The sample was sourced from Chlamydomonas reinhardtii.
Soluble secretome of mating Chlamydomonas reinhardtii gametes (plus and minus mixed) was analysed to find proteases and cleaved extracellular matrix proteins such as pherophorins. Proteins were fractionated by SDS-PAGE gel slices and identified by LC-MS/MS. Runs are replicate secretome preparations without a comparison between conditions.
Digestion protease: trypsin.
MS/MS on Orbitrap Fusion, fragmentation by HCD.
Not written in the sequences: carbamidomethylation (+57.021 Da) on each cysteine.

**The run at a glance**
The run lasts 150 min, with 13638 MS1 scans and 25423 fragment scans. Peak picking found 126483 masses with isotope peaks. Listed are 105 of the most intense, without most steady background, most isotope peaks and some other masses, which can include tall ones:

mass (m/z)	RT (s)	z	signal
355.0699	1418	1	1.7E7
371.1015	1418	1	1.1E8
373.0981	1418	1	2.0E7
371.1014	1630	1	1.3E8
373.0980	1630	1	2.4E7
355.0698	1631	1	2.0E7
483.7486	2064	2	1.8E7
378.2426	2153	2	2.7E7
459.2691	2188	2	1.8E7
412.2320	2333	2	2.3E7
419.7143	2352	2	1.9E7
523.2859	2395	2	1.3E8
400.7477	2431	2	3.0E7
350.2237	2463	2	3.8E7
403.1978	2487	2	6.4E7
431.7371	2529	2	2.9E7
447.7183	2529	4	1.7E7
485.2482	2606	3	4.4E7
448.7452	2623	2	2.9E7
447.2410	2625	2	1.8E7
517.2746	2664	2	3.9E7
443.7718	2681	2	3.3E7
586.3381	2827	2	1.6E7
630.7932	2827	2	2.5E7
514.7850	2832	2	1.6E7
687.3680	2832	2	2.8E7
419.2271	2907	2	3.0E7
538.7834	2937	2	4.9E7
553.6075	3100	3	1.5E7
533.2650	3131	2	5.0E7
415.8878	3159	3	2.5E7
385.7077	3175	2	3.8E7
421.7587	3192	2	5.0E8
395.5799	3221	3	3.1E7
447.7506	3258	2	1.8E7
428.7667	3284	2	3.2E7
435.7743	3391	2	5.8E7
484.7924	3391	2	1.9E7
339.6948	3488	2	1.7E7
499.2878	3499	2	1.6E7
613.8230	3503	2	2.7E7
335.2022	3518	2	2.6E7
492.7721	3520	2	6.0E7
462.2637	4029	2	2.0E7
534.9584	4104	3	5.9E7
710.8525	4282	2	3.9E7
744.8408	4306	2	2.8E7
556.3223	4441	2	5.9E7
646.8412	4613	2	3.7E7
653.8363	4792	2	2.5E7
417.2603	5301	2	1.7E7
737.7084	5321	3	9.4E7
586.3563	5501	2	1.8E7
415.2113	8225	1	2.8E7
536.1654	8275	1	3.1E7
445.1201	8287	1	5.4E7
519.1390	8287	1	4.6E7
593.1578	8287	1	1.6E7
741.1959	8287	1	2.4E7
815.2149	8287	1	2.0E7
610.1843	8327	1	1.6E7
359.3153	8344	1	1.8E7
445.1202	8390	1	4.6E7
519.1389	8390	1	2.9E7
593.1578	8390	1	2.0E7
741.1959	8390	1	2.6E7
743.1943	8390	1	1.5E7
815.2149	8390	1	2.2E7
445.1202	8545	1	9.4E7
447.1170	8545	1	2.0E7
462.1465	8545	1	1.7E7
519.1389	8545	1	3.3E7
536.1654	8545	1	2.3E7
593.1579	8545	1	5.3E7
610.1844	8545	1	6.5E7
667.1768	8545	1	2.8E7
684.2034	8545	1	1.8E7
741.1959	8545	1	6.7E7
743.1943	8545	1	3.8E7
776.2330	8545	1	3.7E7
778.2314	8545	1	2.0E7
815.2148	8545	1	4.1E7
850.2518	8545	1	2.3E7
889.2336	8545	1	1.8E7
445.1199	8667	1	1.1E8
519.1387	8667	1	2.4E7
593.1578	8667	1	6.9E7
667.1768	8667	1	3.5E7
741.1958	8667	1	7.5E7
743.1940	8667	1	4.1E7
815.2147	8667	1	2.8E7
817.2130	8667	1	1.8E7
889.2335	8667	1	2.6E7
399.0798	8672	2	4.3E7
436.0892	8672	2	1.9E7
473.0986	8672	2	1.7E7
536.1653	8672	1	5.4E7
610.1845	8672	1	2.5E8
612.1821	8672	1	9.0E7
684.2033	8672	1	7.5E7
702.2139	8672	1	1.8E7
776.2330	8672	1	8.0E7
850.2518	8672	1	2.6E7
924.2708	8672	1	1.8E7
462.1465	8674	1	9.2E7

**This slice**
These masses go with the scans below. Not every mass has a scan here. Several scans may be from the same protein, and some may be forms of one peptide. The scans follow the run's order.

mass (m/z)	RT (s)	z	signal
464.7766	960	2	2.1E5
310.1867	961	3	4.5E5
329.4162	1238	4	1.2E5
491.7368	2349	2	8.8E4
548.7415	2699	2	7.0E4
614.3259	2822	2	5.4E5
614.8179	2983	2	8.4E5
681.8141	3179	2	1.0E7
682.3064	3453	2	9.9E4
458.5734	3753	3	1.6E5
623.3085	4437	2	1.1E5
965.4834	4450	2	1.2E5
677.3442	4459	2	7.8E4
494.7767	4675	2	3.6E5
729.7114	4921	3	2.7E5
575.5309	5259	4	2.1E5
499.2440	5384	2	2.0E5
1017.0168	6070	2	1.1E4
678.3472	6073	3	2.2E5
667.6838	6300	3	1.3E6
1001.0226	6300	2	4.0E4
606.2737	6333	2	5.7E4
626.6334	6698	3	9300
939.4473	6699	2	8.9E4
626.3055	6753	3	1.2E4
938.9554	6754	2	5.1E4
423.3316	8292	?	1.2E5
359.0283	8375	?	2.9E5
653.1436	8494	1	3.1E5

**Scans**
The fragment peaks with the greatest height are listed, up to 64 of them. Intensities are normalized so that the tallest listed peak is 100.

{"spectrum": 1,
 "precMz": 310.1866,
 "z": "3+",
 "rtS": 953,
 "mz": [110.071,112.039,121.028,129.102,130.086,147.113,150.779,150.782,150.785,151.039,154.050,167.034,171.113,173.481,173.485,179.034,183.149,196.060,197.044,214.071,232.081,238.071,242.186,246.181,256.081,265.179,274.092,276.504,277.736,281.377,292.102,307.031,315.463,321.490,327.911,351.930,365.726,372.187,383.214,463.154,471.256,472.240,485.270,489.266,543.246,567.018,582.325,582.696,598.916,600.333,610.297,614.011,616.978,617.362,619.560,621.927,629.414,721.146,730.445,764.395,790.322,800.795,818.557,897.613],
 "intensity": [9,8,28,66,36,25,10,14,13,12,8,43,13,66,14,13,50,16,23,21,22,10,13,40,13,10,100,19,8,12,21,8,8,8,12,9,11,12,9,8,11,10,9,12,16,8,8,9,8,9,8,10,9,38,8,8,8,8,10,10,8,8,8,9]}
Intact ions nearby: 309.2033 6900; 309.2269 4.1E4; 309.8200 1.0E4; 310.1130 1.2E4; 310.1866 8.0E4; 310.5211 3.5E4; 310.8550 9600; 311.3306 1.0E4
Matched peaks:
y1-18	129.102
y2	246.181
y5	617.362
y1-17	130.086
y1	147.113
y7^3	276.504
a2	171.113
int KQD	372.187
y4	489.266
y4-18	471.256
y6^2	365.726
y6	730.445
y4-17	472.240
int IKQD	485.270
y5-17	600.333
b7-17^2	383.214
int PIKQD	582.325
Interpretation: TPIKQDVK
Match probability: 0.99
Next best: none found

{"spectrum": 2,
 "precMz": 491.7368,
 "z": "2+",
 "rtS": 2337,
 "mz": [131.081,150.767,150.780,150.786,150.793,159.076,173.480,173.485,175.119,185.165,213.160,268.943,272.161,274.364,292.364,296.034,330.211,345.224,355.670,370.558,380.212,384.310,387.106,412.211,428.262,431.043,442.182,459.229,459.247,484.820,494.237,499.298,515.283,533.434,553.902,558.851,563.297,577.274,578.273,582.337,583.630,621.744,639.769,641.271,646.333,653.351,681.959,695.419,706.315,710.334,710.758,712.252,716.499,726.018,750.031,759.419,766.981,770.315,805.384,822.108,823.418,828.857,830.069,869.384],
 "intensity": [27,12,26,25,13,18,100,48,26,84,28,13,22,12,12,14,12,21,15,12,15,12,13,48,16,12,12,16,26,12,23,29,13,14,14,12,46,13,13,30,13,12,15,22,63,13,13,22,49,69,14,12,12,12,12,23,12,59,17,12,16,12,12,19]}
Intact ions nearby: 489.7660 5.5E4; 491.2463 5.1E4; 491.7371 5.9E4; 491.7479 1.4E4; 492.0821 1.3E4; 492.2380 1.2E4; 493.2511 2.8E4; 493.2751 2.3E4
Matched peaks:
a2	185.165
y6	770.315
y6-64	706.315
b2	213.160
y1	175.119
y4	494.237
y5	641.271
y7	869.384
y7-64	805.384
y5-64	577.274
Interpretation: IVEM(+15.99)GFDR
Match probability: 0.99
Next best: none found
Likely interfering peptide: SAIM(+15.99)AM(+15.99)GLR/2 at m/z 491.25, with b2 159.076, b3 272.161, y3 345.224, y5 563.297, y6 710.334, y7 823.418

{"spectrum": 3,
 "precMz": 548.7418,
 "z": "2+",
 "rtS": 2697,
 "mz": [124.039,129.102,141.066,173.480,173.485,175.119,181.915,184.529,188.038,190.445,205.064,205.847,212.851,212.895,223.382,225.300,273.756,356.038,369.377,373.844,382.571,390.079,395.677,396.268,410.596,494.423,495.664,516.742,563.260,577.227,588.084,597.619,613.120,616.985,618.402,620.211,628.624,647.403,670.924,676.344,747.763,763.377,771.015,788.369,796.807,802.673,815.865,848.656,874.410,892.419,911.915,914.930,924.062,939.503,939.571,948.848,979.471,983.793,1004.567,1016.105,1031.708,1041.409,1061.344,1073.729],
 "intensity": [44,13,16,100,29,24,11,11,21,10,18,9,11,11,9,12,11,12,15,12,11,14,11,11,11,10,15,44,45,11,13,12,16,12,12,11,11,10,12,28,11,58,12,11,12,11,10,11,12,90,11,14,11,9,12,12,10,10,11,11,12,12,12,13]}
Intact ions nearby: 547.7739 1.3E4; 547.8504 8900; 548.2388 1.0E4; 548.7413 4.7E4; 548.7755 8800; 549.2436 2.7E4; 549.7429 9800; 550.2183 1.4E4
Matched peaks:
y7	892.419
y6	763.377
y4	563.260
p-64^2	516.742
y5	676.344
y1	175.119
b2	205.064
b2-64	141.066
y7-18	874.410
Interpretation: GM(+15.99)ESICLDR
Match probability: 0.99
Next best: none found

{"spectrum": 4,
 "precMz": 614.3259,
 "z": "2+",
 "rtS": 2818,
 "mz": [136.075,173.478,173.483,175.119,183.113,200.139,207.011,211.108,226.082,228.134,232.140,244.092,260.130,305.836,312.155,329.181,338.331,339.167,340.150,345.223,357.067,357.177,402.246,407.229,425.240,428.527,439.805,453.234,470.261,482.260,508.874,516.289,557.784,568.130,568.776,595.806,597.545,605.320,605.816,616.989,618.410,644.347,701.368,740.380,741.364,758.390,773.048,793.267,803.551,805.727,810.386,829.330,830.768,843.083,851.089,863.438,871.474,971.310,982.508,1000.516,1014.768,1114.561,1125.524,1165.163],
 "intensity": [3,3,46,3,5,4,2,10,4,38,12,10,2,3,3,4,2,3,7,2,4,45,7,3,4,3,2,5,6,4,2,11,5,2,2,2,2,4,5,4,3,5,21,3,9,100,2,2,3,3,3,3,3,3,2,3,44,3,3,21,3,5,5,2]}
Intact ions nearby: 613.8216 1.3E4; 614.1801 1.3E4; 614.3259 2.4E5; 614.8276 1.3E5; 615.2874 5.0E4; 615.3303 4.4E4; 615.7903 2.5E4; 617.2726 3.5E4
Matched peaks:
y8	758.390
b3	357.177
y9	871.474
b2	228.134
y7	701.368
y10	1000.516
y2	232.140
y5	516.289
int NE	244.092
b2-17	211.108
y8-17	741.364
y4	402.246
b3-17	340.150
b4	470.261
y11	1114.561
y6	644.347
p-17^2	605.816
y11^2	557.784
b4-17	453.234
p-18^2	605.320
int NE-18	226.082
a3	329.181
a2	200.139
b3-18	339.167
y10-18	982.508
y1	175.119
y3	345.223
Interpretation: LNELGGQNGIGR
Match probability: 0.99
Next best: none found

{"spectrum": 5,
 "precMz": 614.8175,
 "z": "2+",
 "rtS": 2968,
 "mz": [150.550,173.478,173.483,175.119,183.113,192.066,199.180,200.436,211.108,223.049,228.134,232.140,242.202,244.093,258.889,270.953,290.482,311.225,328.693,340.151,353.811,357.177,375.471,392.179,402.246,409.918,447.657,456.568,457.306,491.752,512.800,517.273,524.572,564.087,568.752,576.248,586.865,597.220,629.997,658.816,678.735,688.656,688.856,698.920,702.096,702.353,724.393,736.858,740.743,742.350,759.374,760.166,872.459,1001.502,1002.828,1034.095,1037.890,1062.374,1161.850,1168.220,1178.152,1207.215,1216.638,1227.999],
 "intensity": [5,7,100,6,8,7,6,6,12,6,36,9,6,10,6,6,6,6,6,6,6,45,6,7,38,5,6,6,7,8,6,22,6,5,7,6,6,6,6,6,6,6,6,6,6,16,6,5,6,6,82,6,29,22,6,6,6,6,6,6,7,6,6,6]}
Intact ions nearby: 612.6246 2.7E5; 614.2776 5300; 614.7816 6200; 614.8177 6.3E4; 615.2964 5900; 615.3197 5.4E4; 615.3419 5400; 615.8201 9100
Compared with scan 4, the neutral mass is about 0.98 Da heavier. Shared peaks include scan 4's b2, b3, y1, y2 and y4. Shifted by that mass: scan 4's y5 to 517.273, y7 to 702.353, y8 to 759.374, y9 to 872.459, y10 to 1001.502.
Matched peaks:
y8	759.374
b3	357.177
y4	402.246
b2	228.134
y9	872.459
y5	517.273
y10	1001.502
y7	702.353
b2-17	211.108
int NE	244.093
y2	232.140
y8-17	742.350
y1	175.119
b3-17	340.151
Interpretation: LNELGGQN(+0.98)GIGR
Match probability: 0.99
Next best: none found

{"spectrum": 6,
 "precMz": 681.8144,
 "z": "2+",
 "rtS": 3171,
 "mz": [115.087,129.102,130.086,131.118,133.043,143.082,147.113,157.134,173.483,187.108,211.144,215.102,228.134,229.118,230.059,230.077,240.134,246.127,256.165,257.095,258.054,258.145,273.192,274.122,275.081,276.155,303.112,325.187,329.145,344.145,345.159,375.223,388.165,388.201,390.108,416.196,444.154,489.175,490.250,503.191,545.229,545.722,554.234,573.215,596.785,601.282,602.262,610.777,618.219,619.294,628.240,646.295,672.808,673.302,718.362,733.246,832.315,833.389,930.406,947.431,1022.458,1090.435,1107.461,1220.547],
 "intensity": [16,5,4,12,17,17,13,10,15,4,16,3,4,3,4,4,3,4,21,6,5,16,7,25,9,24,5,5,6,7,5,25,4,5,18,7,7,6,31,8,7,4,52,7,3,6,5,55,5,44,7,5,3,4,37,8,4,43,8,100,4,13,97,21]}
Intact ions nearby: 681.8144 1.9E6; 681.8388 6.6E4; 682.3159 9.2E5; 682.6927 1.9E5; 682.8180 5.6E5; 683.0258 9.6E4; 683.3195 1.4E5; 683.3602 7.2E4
Matched peaks:
y8	947.431
y9	1107.461
y10^2	610.777
y9^2	554.234
y5	619.294
y7	833.389
y6	718.362
y4	490.250
int LC	274.122
y3	375.223
y2	276.155
b3	256.165
y10	1220.547
int CND	390.108
C(cam) immonium	133.043
b2	143.082
a2	115.087
y2-18	258.145
y9-17	1090.435
y1	147.113
int CN	275.081
y8-17	930.406
int LCND	503.191
y9-18^2	545.229
b6-17	628.240
b4	416.196
int DVE	344.145
int CNDV	489.175
int NDV	329.145
y5-18	601.282
y5-17	602.262
y11^2	646.295
y1-18	129.102
int ALC	345.159
a4	388.201
y1-17	130.086
p-17^2	673.302
int LC-28	246.127
y9-17^2	545.722
int LCN	388.165
int ND	230.077
int DV-28	187.108
int VE	229.118
int DV	215.102
p-18^2	672.808
Interpretation: AALCNDVEDVEK
Match probability: 0.99
Next best: none found

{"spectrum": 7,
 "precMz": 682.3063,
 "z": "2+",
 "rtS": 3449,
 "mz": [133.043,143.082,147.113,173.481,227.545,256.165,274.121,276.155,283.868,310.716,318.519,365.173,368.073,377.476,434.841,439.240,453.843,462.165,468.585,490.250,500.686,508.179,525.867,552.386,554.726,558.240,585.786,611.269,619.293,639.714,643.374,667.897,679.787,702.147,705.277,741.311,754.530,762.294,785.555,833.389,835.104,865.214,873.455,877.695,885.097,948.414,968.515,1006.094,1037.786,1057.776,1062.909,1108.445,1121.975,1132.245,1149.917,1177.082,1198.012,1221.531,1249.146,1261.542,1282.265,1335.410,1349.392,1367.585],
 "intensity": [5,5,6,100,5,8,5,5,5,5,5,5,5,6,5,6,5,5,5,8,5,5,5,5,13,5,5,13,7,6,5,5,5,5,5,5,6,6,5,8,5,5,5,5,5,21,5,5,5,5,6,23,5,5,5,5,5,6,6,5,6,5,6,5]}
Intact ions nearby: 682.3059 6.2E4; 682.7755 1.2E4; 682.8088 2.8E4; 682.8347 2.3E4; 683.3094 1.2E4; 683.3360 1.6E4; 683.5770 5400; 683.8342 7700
Relative to scan 6, the neutral mass is about 0.98 Da heavier. The peaks in common include that scan's b2, b3, y1, y2, y4, y5 and y7. Shifted by that mass, divided by the ion's charge: scan 6's y8 to 948.414, y9 to 1108.445, y9^2 to 554.726, y10 to 1221.531, y10^2 to 611.269.
Matched peaks:
y9	1108.445
y8	948.414
y9^2	554.726
y10^2	611.269
b3	256.165
y4	490.250
y7	833.389
y5	619.293
y1	147.113
y10	1221.531
b2	143.082
y2	276.155
C(cam) immonium	133.043
Interpretation: AALCN(+0.98)DVEDVEK
Match probability: 0.99
Next best: none found

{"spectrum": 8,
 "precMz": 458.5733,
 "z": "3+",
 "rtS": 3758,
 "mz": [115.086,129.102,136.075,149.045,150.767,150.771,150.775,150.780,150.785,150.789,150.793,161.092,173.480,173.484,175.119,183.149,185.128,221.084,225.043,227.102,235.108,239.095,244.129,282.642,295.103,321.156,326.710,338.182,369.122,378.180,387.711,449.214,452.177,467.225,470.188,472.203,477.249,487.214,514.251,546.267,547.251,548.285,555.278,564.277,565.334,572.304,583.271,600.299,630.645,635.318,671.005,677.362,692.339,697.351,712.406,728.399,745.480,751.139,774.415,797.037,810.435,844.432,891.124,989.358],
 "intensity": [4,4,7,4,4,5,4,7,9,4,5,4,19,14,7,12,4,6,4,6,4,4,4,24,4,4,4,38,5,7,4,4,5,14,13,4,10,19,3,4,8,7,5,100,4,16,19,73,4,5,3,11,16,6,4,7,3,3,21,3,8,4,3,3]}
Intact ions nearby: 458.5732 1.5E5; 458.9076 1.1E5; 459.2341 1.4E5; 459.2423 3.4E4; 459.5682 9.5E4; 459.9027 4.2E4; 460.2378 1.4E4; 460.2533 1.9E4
Matched peaks:
y4	564.277
b5	600.299
y2	338.182
y4^2	282.642
y6	774.415
b5-17	583.271
b4	487.214
a5	572.304
y3	467.225
b4-17	470.188
y5	677.362
y4-17	547.251
b7	810.435
y1	175.119
Y immonium	136.075
b2-17	227.102
b6	697.351
y2-17	321.156
y3-18	449.214
b4-18^2	235.108
b2	244.129
y6^2	387.711
y4-18	546.267
int DENI	472.203
Interpretation: KDENIPLPEYR
Match probability: 0.99
Next best: none found
Likely interfering peptide: AAELEAVGSAVCAK/3 at m/z 459.23, with y3 378.180, y4 477.249, b5 514.251, y5 548.285, y6 635.318, y7 692.339

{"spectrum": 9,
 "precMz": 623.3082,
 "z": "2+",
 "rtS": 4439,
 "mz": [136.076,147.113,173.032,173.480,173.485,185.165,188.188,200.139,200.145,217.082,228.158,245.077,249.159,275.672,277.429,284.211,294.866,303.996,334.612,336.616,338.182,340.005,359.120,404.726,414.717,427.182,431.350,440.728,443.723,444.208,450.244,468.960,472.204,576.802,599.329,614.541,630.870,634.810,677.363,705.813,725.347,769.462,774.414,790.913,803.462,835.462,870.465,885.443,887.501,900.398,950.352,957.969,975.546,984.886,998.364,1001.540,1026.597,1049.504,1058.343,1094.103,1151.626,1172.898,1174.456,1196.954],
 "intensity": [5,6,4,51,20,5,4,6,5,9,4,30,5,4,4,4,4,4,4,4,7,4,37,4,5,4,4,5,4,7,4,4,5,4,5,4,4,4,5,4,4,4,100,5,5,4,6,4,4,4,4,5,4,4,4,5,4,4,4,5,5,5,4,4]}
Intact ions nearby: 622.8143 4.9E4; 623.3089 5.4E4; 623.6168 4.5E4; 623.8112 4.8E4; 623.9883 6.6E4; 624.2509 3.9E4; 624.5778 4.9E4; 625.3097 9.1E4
Relative to scan 8, the neutral mass is about 128.10 Da lighter. The peaks in common include scan 8's y2, y5 and y6. Moved by the same mass: that scan's b4 to 359.120 (b3 here), b5 to 472.204 (b4 here).
Matched peaks:
y6	774.414
b3	359.120
b2	245.077
a2	217.082
a4	444.208
y2	338.182
y7-17	870.465
Y immonium	136.076
y5	677.363
y8	1001.540
b4	472.204
y7	887.501
Interpretation: DENIPLPEYR
Match probability: 0.99
Next best: none found

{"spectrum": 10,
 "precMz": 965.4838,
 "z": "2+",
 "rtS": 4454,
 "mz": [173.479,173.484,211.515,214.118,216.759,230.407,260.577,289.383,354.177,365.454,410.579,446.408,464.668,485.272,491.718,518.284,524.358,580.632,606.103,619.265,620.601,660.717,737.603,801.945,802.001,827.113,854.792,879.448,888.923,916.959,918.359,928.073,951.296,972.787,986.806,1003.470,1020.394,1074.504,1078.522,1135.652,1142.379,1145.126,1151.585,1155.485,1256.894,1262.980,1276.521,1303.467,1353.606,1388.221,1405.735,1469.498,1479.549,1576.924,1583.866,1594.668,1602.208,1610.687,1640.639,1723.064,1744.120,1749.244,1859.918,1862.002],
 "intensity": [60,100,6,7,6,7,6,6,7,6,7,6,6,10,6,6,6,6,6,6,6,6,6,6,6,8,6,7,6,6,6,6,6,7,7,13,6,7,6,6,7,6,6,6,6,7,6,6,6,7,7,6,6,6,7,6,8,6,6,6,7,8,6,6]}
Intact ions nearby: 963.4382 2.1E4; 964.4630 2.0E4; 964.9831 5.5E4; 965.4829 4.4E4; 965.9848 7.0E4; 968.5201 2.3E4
Matched peaks:
y10	1003.470
b6	485.272
y11	1074.504
b3	214.118
Interpretation: AAAISALQEAGGDENAALEK selected as M+1
Match probability: 0.60
Next best: none found

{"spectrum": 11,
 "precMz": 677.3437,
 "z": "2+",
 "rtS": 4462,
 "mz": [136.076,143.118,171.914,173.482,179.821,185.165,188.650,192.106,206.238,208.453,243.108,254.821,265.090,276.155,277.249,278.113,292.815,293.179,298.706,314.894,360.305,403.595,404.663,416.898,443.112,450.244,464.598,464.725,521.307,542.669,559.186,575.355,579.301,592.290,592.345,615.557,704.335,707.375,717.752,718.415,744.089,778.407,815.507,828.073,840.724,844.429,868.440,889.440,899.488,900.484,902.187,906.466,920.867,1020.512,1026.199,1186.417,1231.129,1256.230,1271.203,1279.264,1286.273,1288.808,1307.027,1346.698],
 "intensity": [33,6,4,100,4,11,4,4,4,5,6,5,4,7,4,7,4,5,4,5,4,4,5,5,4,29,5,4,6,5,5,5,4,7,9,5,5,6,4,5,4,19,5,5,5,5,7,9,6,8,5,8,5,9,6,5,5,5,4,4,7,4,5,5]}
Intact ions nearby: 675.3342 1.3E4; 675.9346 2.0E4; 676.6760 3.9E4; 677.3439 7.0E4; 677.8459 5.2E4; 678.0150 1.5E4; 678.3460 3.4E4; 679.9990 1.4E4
Matched peaks:
Y immonium	136.076
y8	778.407
y9-17	889.440
y10	1020.512
y6	592.345
y9	906.466
y11^2	592.290
y5	521.307
a2	143.118
y7	707.375
Interpretation: GLYNQADAGGFIK
Match probability: 0.99
Next best: none found

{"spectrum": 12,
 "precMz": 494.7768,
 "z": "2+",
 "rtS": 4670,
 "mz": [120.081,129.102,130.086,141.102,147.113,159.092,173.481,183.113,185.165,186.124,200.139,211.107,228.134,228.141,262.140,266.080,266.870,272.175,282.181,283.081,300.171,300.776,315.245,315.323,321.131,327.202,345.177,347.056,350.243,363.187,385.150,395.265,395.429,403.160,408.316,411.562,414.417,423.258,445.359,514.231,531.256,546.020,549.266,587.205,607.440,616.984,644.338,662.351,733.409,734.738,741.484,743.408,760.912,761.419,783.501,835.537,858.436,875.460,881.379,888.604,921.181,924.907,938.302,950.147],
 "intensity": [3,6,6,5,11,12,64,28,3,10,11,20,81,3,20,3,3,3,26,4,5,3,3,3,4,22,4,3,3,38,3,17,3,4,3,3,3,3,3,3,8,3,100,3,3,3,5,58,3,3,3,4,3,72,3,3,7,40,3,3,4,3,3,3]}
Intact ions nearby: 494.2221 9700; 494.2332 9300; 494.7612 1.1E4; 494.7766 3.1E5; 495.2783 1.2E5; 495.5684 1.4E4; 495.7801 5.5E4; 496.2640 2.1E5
Matched peaks:
y4	549.266
b2	228.134
y6	761.419
y5	662.351
y7	875.460
y3	363.187
b3	327.202
b2-17	211.107
y2	262.140
W immonium	159.092
y1	147.113
a2	200.139
y4-18	531.256
y7-17	858.436
y1-17	130.086
y1-18	129.102
y5-18	644.338
int LW	300.171
y3-18	345.177
int WTD	403.160
y6-18	743.408
b4-17	423.258
int WTD-18	385.150
int LW-28	272.175
Interpretation: LNVLWTDK
Match probability: 0.99
Next best: none found

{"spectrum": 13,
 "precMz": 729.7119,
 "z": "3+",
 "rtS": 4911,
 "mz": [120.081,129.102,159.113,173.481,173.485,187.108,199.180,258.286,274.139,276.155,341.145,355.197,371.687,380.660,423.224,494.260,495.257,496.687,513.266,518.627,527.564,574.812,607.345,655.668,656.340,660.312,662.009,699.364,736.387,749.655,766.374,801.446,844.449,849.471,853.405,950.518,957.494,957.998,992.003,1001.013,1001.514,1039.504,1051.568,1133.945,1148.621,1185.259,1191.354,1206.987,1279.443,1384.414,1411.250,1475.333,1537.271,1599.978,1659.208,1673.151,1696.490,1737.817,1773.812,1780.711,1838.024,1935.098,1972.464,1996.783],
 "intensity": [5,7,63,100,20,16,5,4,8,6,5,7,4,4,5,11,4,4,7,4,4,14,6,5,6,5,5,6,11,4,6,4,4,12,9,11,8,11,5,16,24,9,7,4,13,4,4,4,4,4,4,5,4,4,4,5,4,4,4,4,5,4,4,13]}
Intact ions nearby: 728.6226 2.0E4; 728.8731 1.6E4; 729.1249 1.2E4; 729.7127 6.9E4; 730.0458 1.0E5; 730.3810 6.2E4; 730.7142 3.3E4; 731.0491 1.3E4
Matched peaks:
a2	159.113
y18^2 M+1	1001.514
y18^2	1001.013
b2	187.108
y10^2	574.812
y10	1148.621
y7	849.471
y6	736.387
y4	494.260
y17^2 M+1	957.998
y8	950.518
b10	1039.504
y17^2	957.494
b3	274.139
y9	1051.568
y1-18	129.102
int PEK	355.197
y5	607.345
y2	276.155
b7	699.364
int PDQ	341.145
y3	423.224
F immonium	120.081
y18-18^2	992.003
y15^2	844.449
Interpretation: SVSPEKAPDQPTTIEIAFEK
Match probability: 0.99
Next best: none found

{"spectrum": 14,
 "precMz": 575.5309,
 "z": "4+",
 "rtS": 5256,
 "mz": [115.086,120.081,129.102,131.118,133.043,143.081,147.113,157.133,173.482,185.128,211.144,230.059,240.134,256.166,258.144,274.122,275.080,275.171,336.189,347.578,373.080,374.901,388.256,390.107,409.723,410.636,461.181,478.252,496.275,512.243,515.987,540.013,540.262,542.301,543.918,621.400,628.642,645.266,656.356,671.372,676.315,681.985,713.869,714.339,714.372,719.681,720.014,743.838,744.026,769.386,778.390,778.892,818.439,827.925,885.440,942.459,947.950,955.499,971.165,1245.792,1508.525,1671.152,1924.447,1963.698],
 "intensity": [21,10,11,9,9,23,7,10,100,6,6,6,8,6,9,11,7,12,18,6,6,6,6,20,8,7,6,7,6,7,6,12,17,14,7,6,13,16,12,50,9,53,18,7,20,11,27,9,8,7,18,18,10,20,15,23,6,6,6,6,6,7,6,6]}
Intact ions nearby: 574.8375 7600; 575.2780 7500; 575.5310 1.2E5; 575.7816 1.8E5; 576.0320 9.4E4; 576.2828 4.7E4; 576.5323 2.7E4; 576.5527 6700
Against scan 6, the neutral mass is about 936.48 Da heavier. The peaks in common include that scan's b2, b3 and y1.
Matched peaks:
y17^3	681.985
y6	671.372
y18^3 M+1	720.014
b2	143.081
y16^2	942.459
a2	115.086
int CND	390.107
y12^2 M+1	714.372
y14^2	827.925
y13^2 M+1	778.892
y12^2	713.869
y6^2	336.189
y13^2	778.390
y18^4 M+1	540.262
b6	645.266
y15^2	885.440
y9^2	542.301
y16^3	628.642
y2	275.171
y11^2	656.356
y18^4	540.013
y18^3	719.681
y1-18	129.102
int LC	274.122
F immonium	120.081
int AL-28	157.133
y7	818.439
y2-17	258.144
C(cam) immonium	133.043
y7^2	409.723
y13-18^2	769.386
int CN	275.080
y1	147.113
y8^2	478.252
y3	388.256
b3	256.166
int AL	185.128
y8	955.499
Interpretation: AALCNDVEDVEKHFPGEIQK
Match probability: 0.99
Next best: none found

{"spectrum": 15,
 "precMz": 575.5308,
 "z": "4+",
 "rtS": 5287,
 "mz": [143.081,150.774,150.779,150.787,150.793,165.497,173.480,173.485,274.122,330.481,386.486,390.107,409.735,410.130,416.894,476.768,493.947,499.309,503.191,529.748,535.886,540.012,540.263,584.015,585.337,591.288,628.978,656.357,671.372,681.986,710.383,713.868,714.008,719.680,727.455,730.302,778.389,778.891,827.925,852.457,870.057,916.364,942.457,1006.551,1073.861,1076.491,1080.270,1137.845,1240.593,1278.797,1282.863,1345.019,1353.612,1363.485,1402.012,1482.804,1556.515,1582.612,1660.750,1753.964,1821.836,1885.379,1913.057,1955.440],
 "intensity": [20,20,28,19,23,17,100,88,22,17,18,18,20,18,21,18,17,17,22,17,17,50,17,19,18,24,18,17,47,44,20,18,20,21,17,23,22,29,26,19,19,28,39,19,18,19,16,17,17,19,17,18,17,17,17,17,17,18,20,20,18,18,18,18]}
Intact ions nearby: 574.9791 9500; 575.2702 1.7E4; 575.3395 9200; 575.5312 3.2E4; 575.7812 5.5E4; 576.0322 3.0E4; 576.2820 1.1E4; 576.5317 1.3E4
Same precursor as scan 14. Shared peaks include that scan's y11^2, y12^2, y13^2, y14^2, y16^2, y17^3, y18^3 and y18^4.
Matched peaks:
y18^4	540.012
y6	671.372
y17^3	681.986
y16^2	942.457
y13^2 M+1	778.891
y14^2	827.925
y13^2	778.389
y18^3	719.680
b2	143.081
y12^2	713.868
y11^2	656.357
y18^4 M+1	540.263
Interpretation: AALCNDVEDVEKHFPGEIQK
Match probability: 0.90
Next best: none found

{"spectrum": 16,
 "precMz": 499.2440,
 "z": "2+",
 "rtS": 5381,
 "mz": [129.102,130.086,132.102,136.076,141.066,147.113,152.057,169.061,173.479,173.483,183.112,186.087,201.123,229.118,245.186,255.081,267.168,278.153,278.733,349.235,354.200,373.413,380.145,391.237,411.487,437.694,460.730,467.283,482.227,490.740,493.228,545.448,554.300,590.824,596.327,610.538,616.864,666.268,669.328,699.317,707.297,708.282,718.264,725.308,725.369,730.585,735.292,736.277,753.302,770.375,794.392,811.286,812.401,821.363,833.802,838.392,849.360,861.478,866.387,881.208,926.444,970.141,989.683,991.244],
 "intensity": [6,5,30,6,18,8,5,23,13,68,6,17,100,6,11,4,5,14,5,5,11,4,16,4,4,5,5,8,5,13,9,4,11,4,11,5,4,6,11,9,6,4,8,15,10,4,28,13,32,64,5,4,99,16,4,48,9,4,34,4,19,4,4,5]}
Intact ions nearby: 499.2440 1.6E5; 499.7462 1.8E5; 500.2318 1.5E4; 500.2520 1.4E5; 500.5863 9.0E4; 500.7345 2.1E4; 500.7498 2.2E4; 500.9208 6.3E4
Matched peaks:
y7	812.401
a8	838.392
b8	866.387
b7	753.302
y1	132.102
b7-18	735.292
b2-17	169.061
y8	926.444
b2	186.087
a7	725.308
b7-17	736.277
y2	245.186
y5	596.327
y6	725.369
b8-17	849.360
b6	666.268
y7-18	794.392
Interpretation: ANSEELSLI with a sodium ion in place of a proton (+21.982 Da) (unlocalised)
Match probability: 0.90
Next best: none found

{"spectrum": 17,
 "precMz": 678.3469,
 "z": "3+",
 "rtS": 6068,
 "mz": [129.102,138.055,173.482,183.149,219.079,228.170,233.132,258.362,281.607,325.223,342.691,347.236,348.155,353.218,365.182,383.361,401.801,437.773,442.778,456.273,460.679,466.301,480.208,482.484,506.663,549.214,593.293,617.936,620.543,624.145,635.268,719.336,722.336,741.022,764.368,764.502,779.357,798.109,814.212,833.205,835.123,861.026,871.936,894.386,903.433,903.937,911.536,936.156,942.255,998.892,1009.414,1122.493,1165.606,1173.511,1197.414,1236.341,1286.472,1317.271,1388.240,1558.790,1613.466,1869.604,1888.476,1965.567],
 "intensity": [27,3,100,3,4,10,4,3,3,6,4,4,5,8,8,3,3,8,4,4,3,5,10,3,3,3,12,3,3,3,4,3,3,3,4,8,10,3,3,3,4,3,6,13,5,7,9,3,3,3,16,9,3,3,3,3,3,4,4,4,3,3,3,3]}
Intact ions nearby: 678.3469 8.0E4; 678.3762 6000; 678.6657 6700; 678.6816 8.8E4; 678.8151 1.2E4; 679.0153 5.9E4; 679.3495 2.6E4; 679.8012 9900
Matched peaks:
y1-18	129.102
y8	1009.414
y7	894.386
y4	593.293
b2	228.170
y3	480.208
y6	779.357
y9	1122.493
b9	911.536
b8	764.502
int PVGV	353.218
y2	365.182
y16^2 M+1	903.937
b3	325.223
y2-17	348.155
y16^2	903.433
int PVGVL	466.301
b7^2	347.236
y10^2	635.268
b9^2	456.273
y5	722.336
Interpretation: VKPVGVLAM(+15.99)IDDGELDW(+31.99)K
Match probability: 0.90
Next best: none found

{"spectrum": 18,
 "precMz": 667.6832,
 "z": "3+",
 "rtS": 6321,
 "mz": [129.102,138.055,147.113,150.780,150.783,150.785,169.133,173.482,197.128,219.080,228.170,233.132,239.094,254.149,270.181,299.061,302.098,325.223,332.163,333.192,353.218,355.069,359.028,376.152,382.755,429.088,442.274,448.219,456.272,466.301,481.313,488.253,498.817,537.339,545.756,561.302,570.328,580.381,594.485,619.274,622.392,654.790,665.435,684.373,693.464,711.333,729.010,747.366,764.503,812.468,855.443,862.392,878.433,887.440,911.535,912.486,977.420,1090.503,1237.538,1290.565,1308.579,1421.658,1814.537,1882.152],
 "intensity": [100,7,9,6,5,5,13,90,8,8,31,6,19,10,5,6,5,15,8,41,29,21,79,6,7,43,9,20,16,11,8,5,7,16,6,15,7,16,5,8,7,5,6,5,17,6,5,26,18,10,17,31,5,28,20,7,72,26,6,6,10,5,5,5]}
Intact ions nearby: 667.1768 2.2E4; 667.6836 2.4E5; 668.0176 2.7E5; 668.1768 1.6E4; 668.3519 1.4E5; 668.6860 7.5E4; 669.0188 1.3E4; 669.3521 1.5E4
Against scan 17, this peptide measures about 31.99 Da lighter. Recurring here: that scan's b2, b3, b8, b9 and b9^2. Shifted by that mass: that scan's y2 to 333.192, y3 to 448.219, y4 to 561.302, y6 to 747.366, y7 to 862.392.
Matched peaks:
y1-18	129.102
y8	977.420
y2	333.192
y7	862.392
b2	228.170
int PVGV	353.218
y16^2	887.440
y6	747.366
y9	1090.503
b9	911.535
y3	448.219
b8	764.503
b7	693.464
y16-64^2	855.443
b9^2	456.272
b6	580.381
int PVGVLA	537.339
b3	325.223
y4	561.302
int PV-28	169.133
int PVGVL	466.301
y11	1308.579
int PVG	254.149
y1	147.113
int PV	197.128
int AM(+15.99)	219.080
b5	481.313
y10^2	619.274
int LAM(+15.99)	332.163
b8^2	382.755
b11^2	570.328
y9^2	545.756
y11-18	1290.565
y10	1237.538
y12^2	711.333
int M(+15.99)ID	376.152
y16-18^2	878.433
y11^2	654.790
int GVL	270.181
int DGE	302.098
y12	1421.658
Interpretation: VKPVGVLAM(+15.99)IDDGELDWK
Match probability: 0.99
Next best: none found

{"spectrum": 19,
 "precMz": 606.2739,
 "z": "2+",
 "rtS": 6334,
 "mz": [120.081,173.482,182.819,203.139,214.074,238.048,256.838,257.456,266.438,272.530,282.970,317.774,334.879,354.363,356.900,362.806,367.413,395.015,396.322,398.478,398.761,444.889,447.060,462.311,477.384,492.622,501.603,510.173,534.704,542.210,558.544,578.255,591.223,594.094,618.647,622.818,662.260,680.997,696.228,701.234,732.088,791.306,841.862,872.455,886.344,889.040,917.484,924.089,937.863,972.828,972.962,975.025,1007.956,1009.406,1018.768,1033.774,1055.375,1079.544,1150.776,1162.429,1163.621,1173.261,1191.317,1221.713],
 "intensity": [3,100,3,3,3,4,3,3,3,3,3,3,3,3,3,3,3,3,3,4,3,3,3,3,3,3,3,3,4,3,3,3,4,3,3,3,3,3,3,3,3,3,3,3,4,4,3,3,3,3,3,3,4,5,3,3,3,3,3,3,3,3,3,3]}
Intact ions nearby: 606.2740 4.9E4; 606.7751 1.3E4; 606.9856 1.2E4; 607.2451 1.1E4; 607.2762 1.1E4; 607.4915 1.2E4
Matched peaks:
b9	1009.406
F immonium	120.081
y2	203.139
b7	791.306
Interpretation: AEFPDCAFAIA
Match probability: 0.60
Next best: none found

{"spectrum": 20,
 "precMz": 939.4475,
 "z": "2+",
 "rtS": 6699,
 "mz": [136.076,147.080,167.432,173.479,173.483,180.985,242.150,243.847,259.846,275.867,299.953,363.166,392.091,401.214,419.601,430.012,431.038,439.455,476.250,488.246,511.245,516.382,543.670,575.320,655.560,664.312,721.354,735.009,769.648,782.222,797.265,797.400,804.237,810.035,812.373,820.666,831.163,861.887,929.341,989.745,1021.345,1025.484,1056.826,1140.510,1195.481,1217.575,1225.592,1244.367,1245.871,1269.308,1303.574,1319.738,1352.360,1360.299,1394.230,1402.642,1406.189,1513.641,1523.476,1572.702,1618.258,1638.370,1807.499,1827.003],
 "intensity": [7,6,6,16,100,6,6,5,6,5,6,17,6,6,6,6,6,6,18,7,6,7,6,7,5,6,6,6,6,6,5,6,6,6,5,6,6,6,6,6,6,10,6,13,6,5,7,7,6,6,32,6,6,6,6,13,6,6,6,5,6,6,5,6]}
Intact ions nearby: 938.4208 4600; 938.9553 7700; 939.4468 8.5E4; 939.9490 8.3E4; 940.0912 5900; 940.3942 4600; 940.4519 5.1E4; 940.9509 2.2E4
Matched peaks:
y10	1303.574
b4	476.250
b3	363.166
y9	1140.510
y11	1402.642
y8	1025.484
y4	488.246
Y immonium	136.076
b5	575.320
y3	401.214
b6-17	721.354
Interpretation: YAQLVYN(+0.98)GFWFSPER
Match probability: 0.99
Next best: none found

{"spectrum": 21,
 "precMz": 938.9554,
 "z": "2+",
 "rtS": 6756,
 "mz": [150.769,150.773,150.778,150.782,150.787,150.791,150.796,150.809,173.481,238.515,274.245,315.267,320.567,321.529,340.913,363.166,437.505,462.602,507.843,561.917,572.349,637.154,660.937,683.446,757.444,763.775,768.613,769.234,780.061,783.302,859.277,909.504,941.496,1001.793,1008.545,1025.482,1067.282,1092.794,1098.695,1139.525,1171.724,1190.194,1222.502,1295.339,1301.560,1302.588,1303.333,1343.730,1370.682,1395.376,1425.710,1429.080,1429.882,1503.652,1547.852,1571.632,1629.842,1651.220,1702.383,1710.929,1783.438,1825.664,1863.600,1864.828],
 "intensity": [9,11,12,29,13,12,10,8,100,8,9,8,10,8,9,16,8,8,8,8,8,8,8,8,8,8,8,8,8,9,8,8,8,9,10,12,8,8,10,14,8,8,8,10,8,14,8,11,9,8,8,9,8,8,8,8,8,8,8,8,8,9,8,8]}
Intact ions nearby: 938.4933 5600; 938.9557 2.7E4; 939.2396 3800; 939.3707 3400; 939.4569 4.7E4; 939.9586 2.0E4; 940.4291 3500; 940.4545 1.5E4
Against scan 20, this peptide measures about 0.98 Da lighter. The peaks in common include that scan's b3 and y8. Shifted by that mass: scan 20's y9 to 1139.525, y10 to 1302.588.
Matched peaks:
b3	363.166
y10	1302.588
y9	1139.525
y8	1025.482
Interpretation: YAQLVYNGFWFSPER
Match probability: 0.90
Next best: none found

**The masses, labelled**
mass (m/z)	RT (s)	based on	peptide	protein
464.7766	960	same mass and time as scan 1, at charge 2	TPIKQDVK	ppa1
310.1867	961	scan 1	TPIKQDVK	ppa1
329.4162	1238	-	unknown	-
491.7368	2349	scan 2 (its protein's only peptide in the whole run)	IVEM(+15.99)GFDR	E2 ubiquitin-conjugating enzyme (A0A2K3E7S5) (rests on one peptide)
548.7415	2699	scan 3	GM(+15.99)ESICLDR	argininosuccinate synthase (A8J506)
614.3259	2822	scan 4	LNELGGQNGIGR	argininosuccinate synthase (A8J506)
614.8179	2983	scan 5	LNELGGQN(+0.98)GIGR	argininosuccinate synthase (A8J506)
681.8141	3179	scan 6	AALCNDVEDVEK	ppa1
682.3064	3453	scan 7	AALCN(+0.98)DVEDVEK	ppa1
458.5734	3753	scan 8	KDENIPLPEYR	30S ribosomal protein 3, chloroplastic (A8I8A3)
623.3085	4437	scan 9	DENIPLPEYR	30S ribosomal protein 3, chloroplastic (A8I8A3)
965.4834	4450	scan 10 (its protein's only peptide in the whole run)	AAAISALQEAGGDENAALEK selected as M+1 (uncertain)	E2 ubiquitin-conjugating enzyme (A0A2K3E7S5), if the peptide is right (rests on one peptide)
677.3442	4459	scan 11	GLYNQADAGGFIK	argininosuccinate synthase (A8J506)
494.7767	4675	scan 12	LNVLWTDK	30S ribosomal protein 3, chloroplastic (A8I8A3)
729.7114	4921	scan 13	SVSPEKAPDQPTTIEIAFEK	argininosuccinate synthase (A8J506)
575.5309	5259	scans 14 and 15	AALCNDVEDVEKHFPGEIQK	ppa1
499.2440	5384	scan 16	ANSEELSLI plus a sodium ion in place of a proton (+21.982 Da), site not determined	ppa1
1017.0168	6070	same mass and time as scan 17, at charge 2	VKPVGVLAM(+15.99)IDDGELDW(+31.99)K	ppa1
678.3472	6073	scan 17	VKPVGVLAM(+15.99)IDDGELDW(+31.99)K	ppa1
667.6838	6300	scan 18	VKPVGVLAM(+15.99)IDDGELDWK	ppa1
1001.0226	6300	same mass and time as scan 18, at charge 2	VKPVGVLAM(+15.99)IDDGELDWK	ppa1
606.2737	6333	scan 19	AEFPDCAFAIA (uncertain)	30S ribosomal protein 3, chloroplastic (A8I8A3), if the peptide is right
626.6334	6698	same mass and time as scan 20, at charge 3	YAQLVYN(+0.98)GFWFSPER	argininosuccinate synthase (A8J506)
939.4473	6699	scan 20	YAQLVYN(+0.98)GFWFSPER	argininosuccinate synthase (A8J506)
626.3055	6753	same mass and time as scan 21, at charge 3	YAQLVYNGFWFSPER	argininosuccinate synthase (A8J506)
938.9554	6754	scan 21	YAQLVYNGFWFSPER	argininosuccinate synthase (A8J506)
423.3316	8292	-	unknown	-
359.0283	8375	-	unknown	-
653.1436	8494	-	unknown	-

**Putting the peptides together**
- Scans 1, 6, 7, 14, 15, 16, 17 and 18: 5 peptides of Soluble inorganic pyrophosphatase 1, chloroplastic (ppa1, Q93Y52). These scans cover residues 108-115, 174-191, 202-221 and 272-280 of its 280 residues.
- Scans 3, 4, 5, 11, 13, 20 and 21: 5 peptides of argininosuccinate synthase (CHLRE_09g416050v5, A8J506). These scans cover residues 245-264, 284-295, 326-334, 347-361 and 412-424 of its 441 residues.
- Scans 8, 9 and 12: 3 peptides of 30S ribosomal protein 3, chloroplastic (CHLRE_02g083950v5, A8I8A3). These scans cover residues 194-212 of its 298 residues. Scan 19 may belong here too.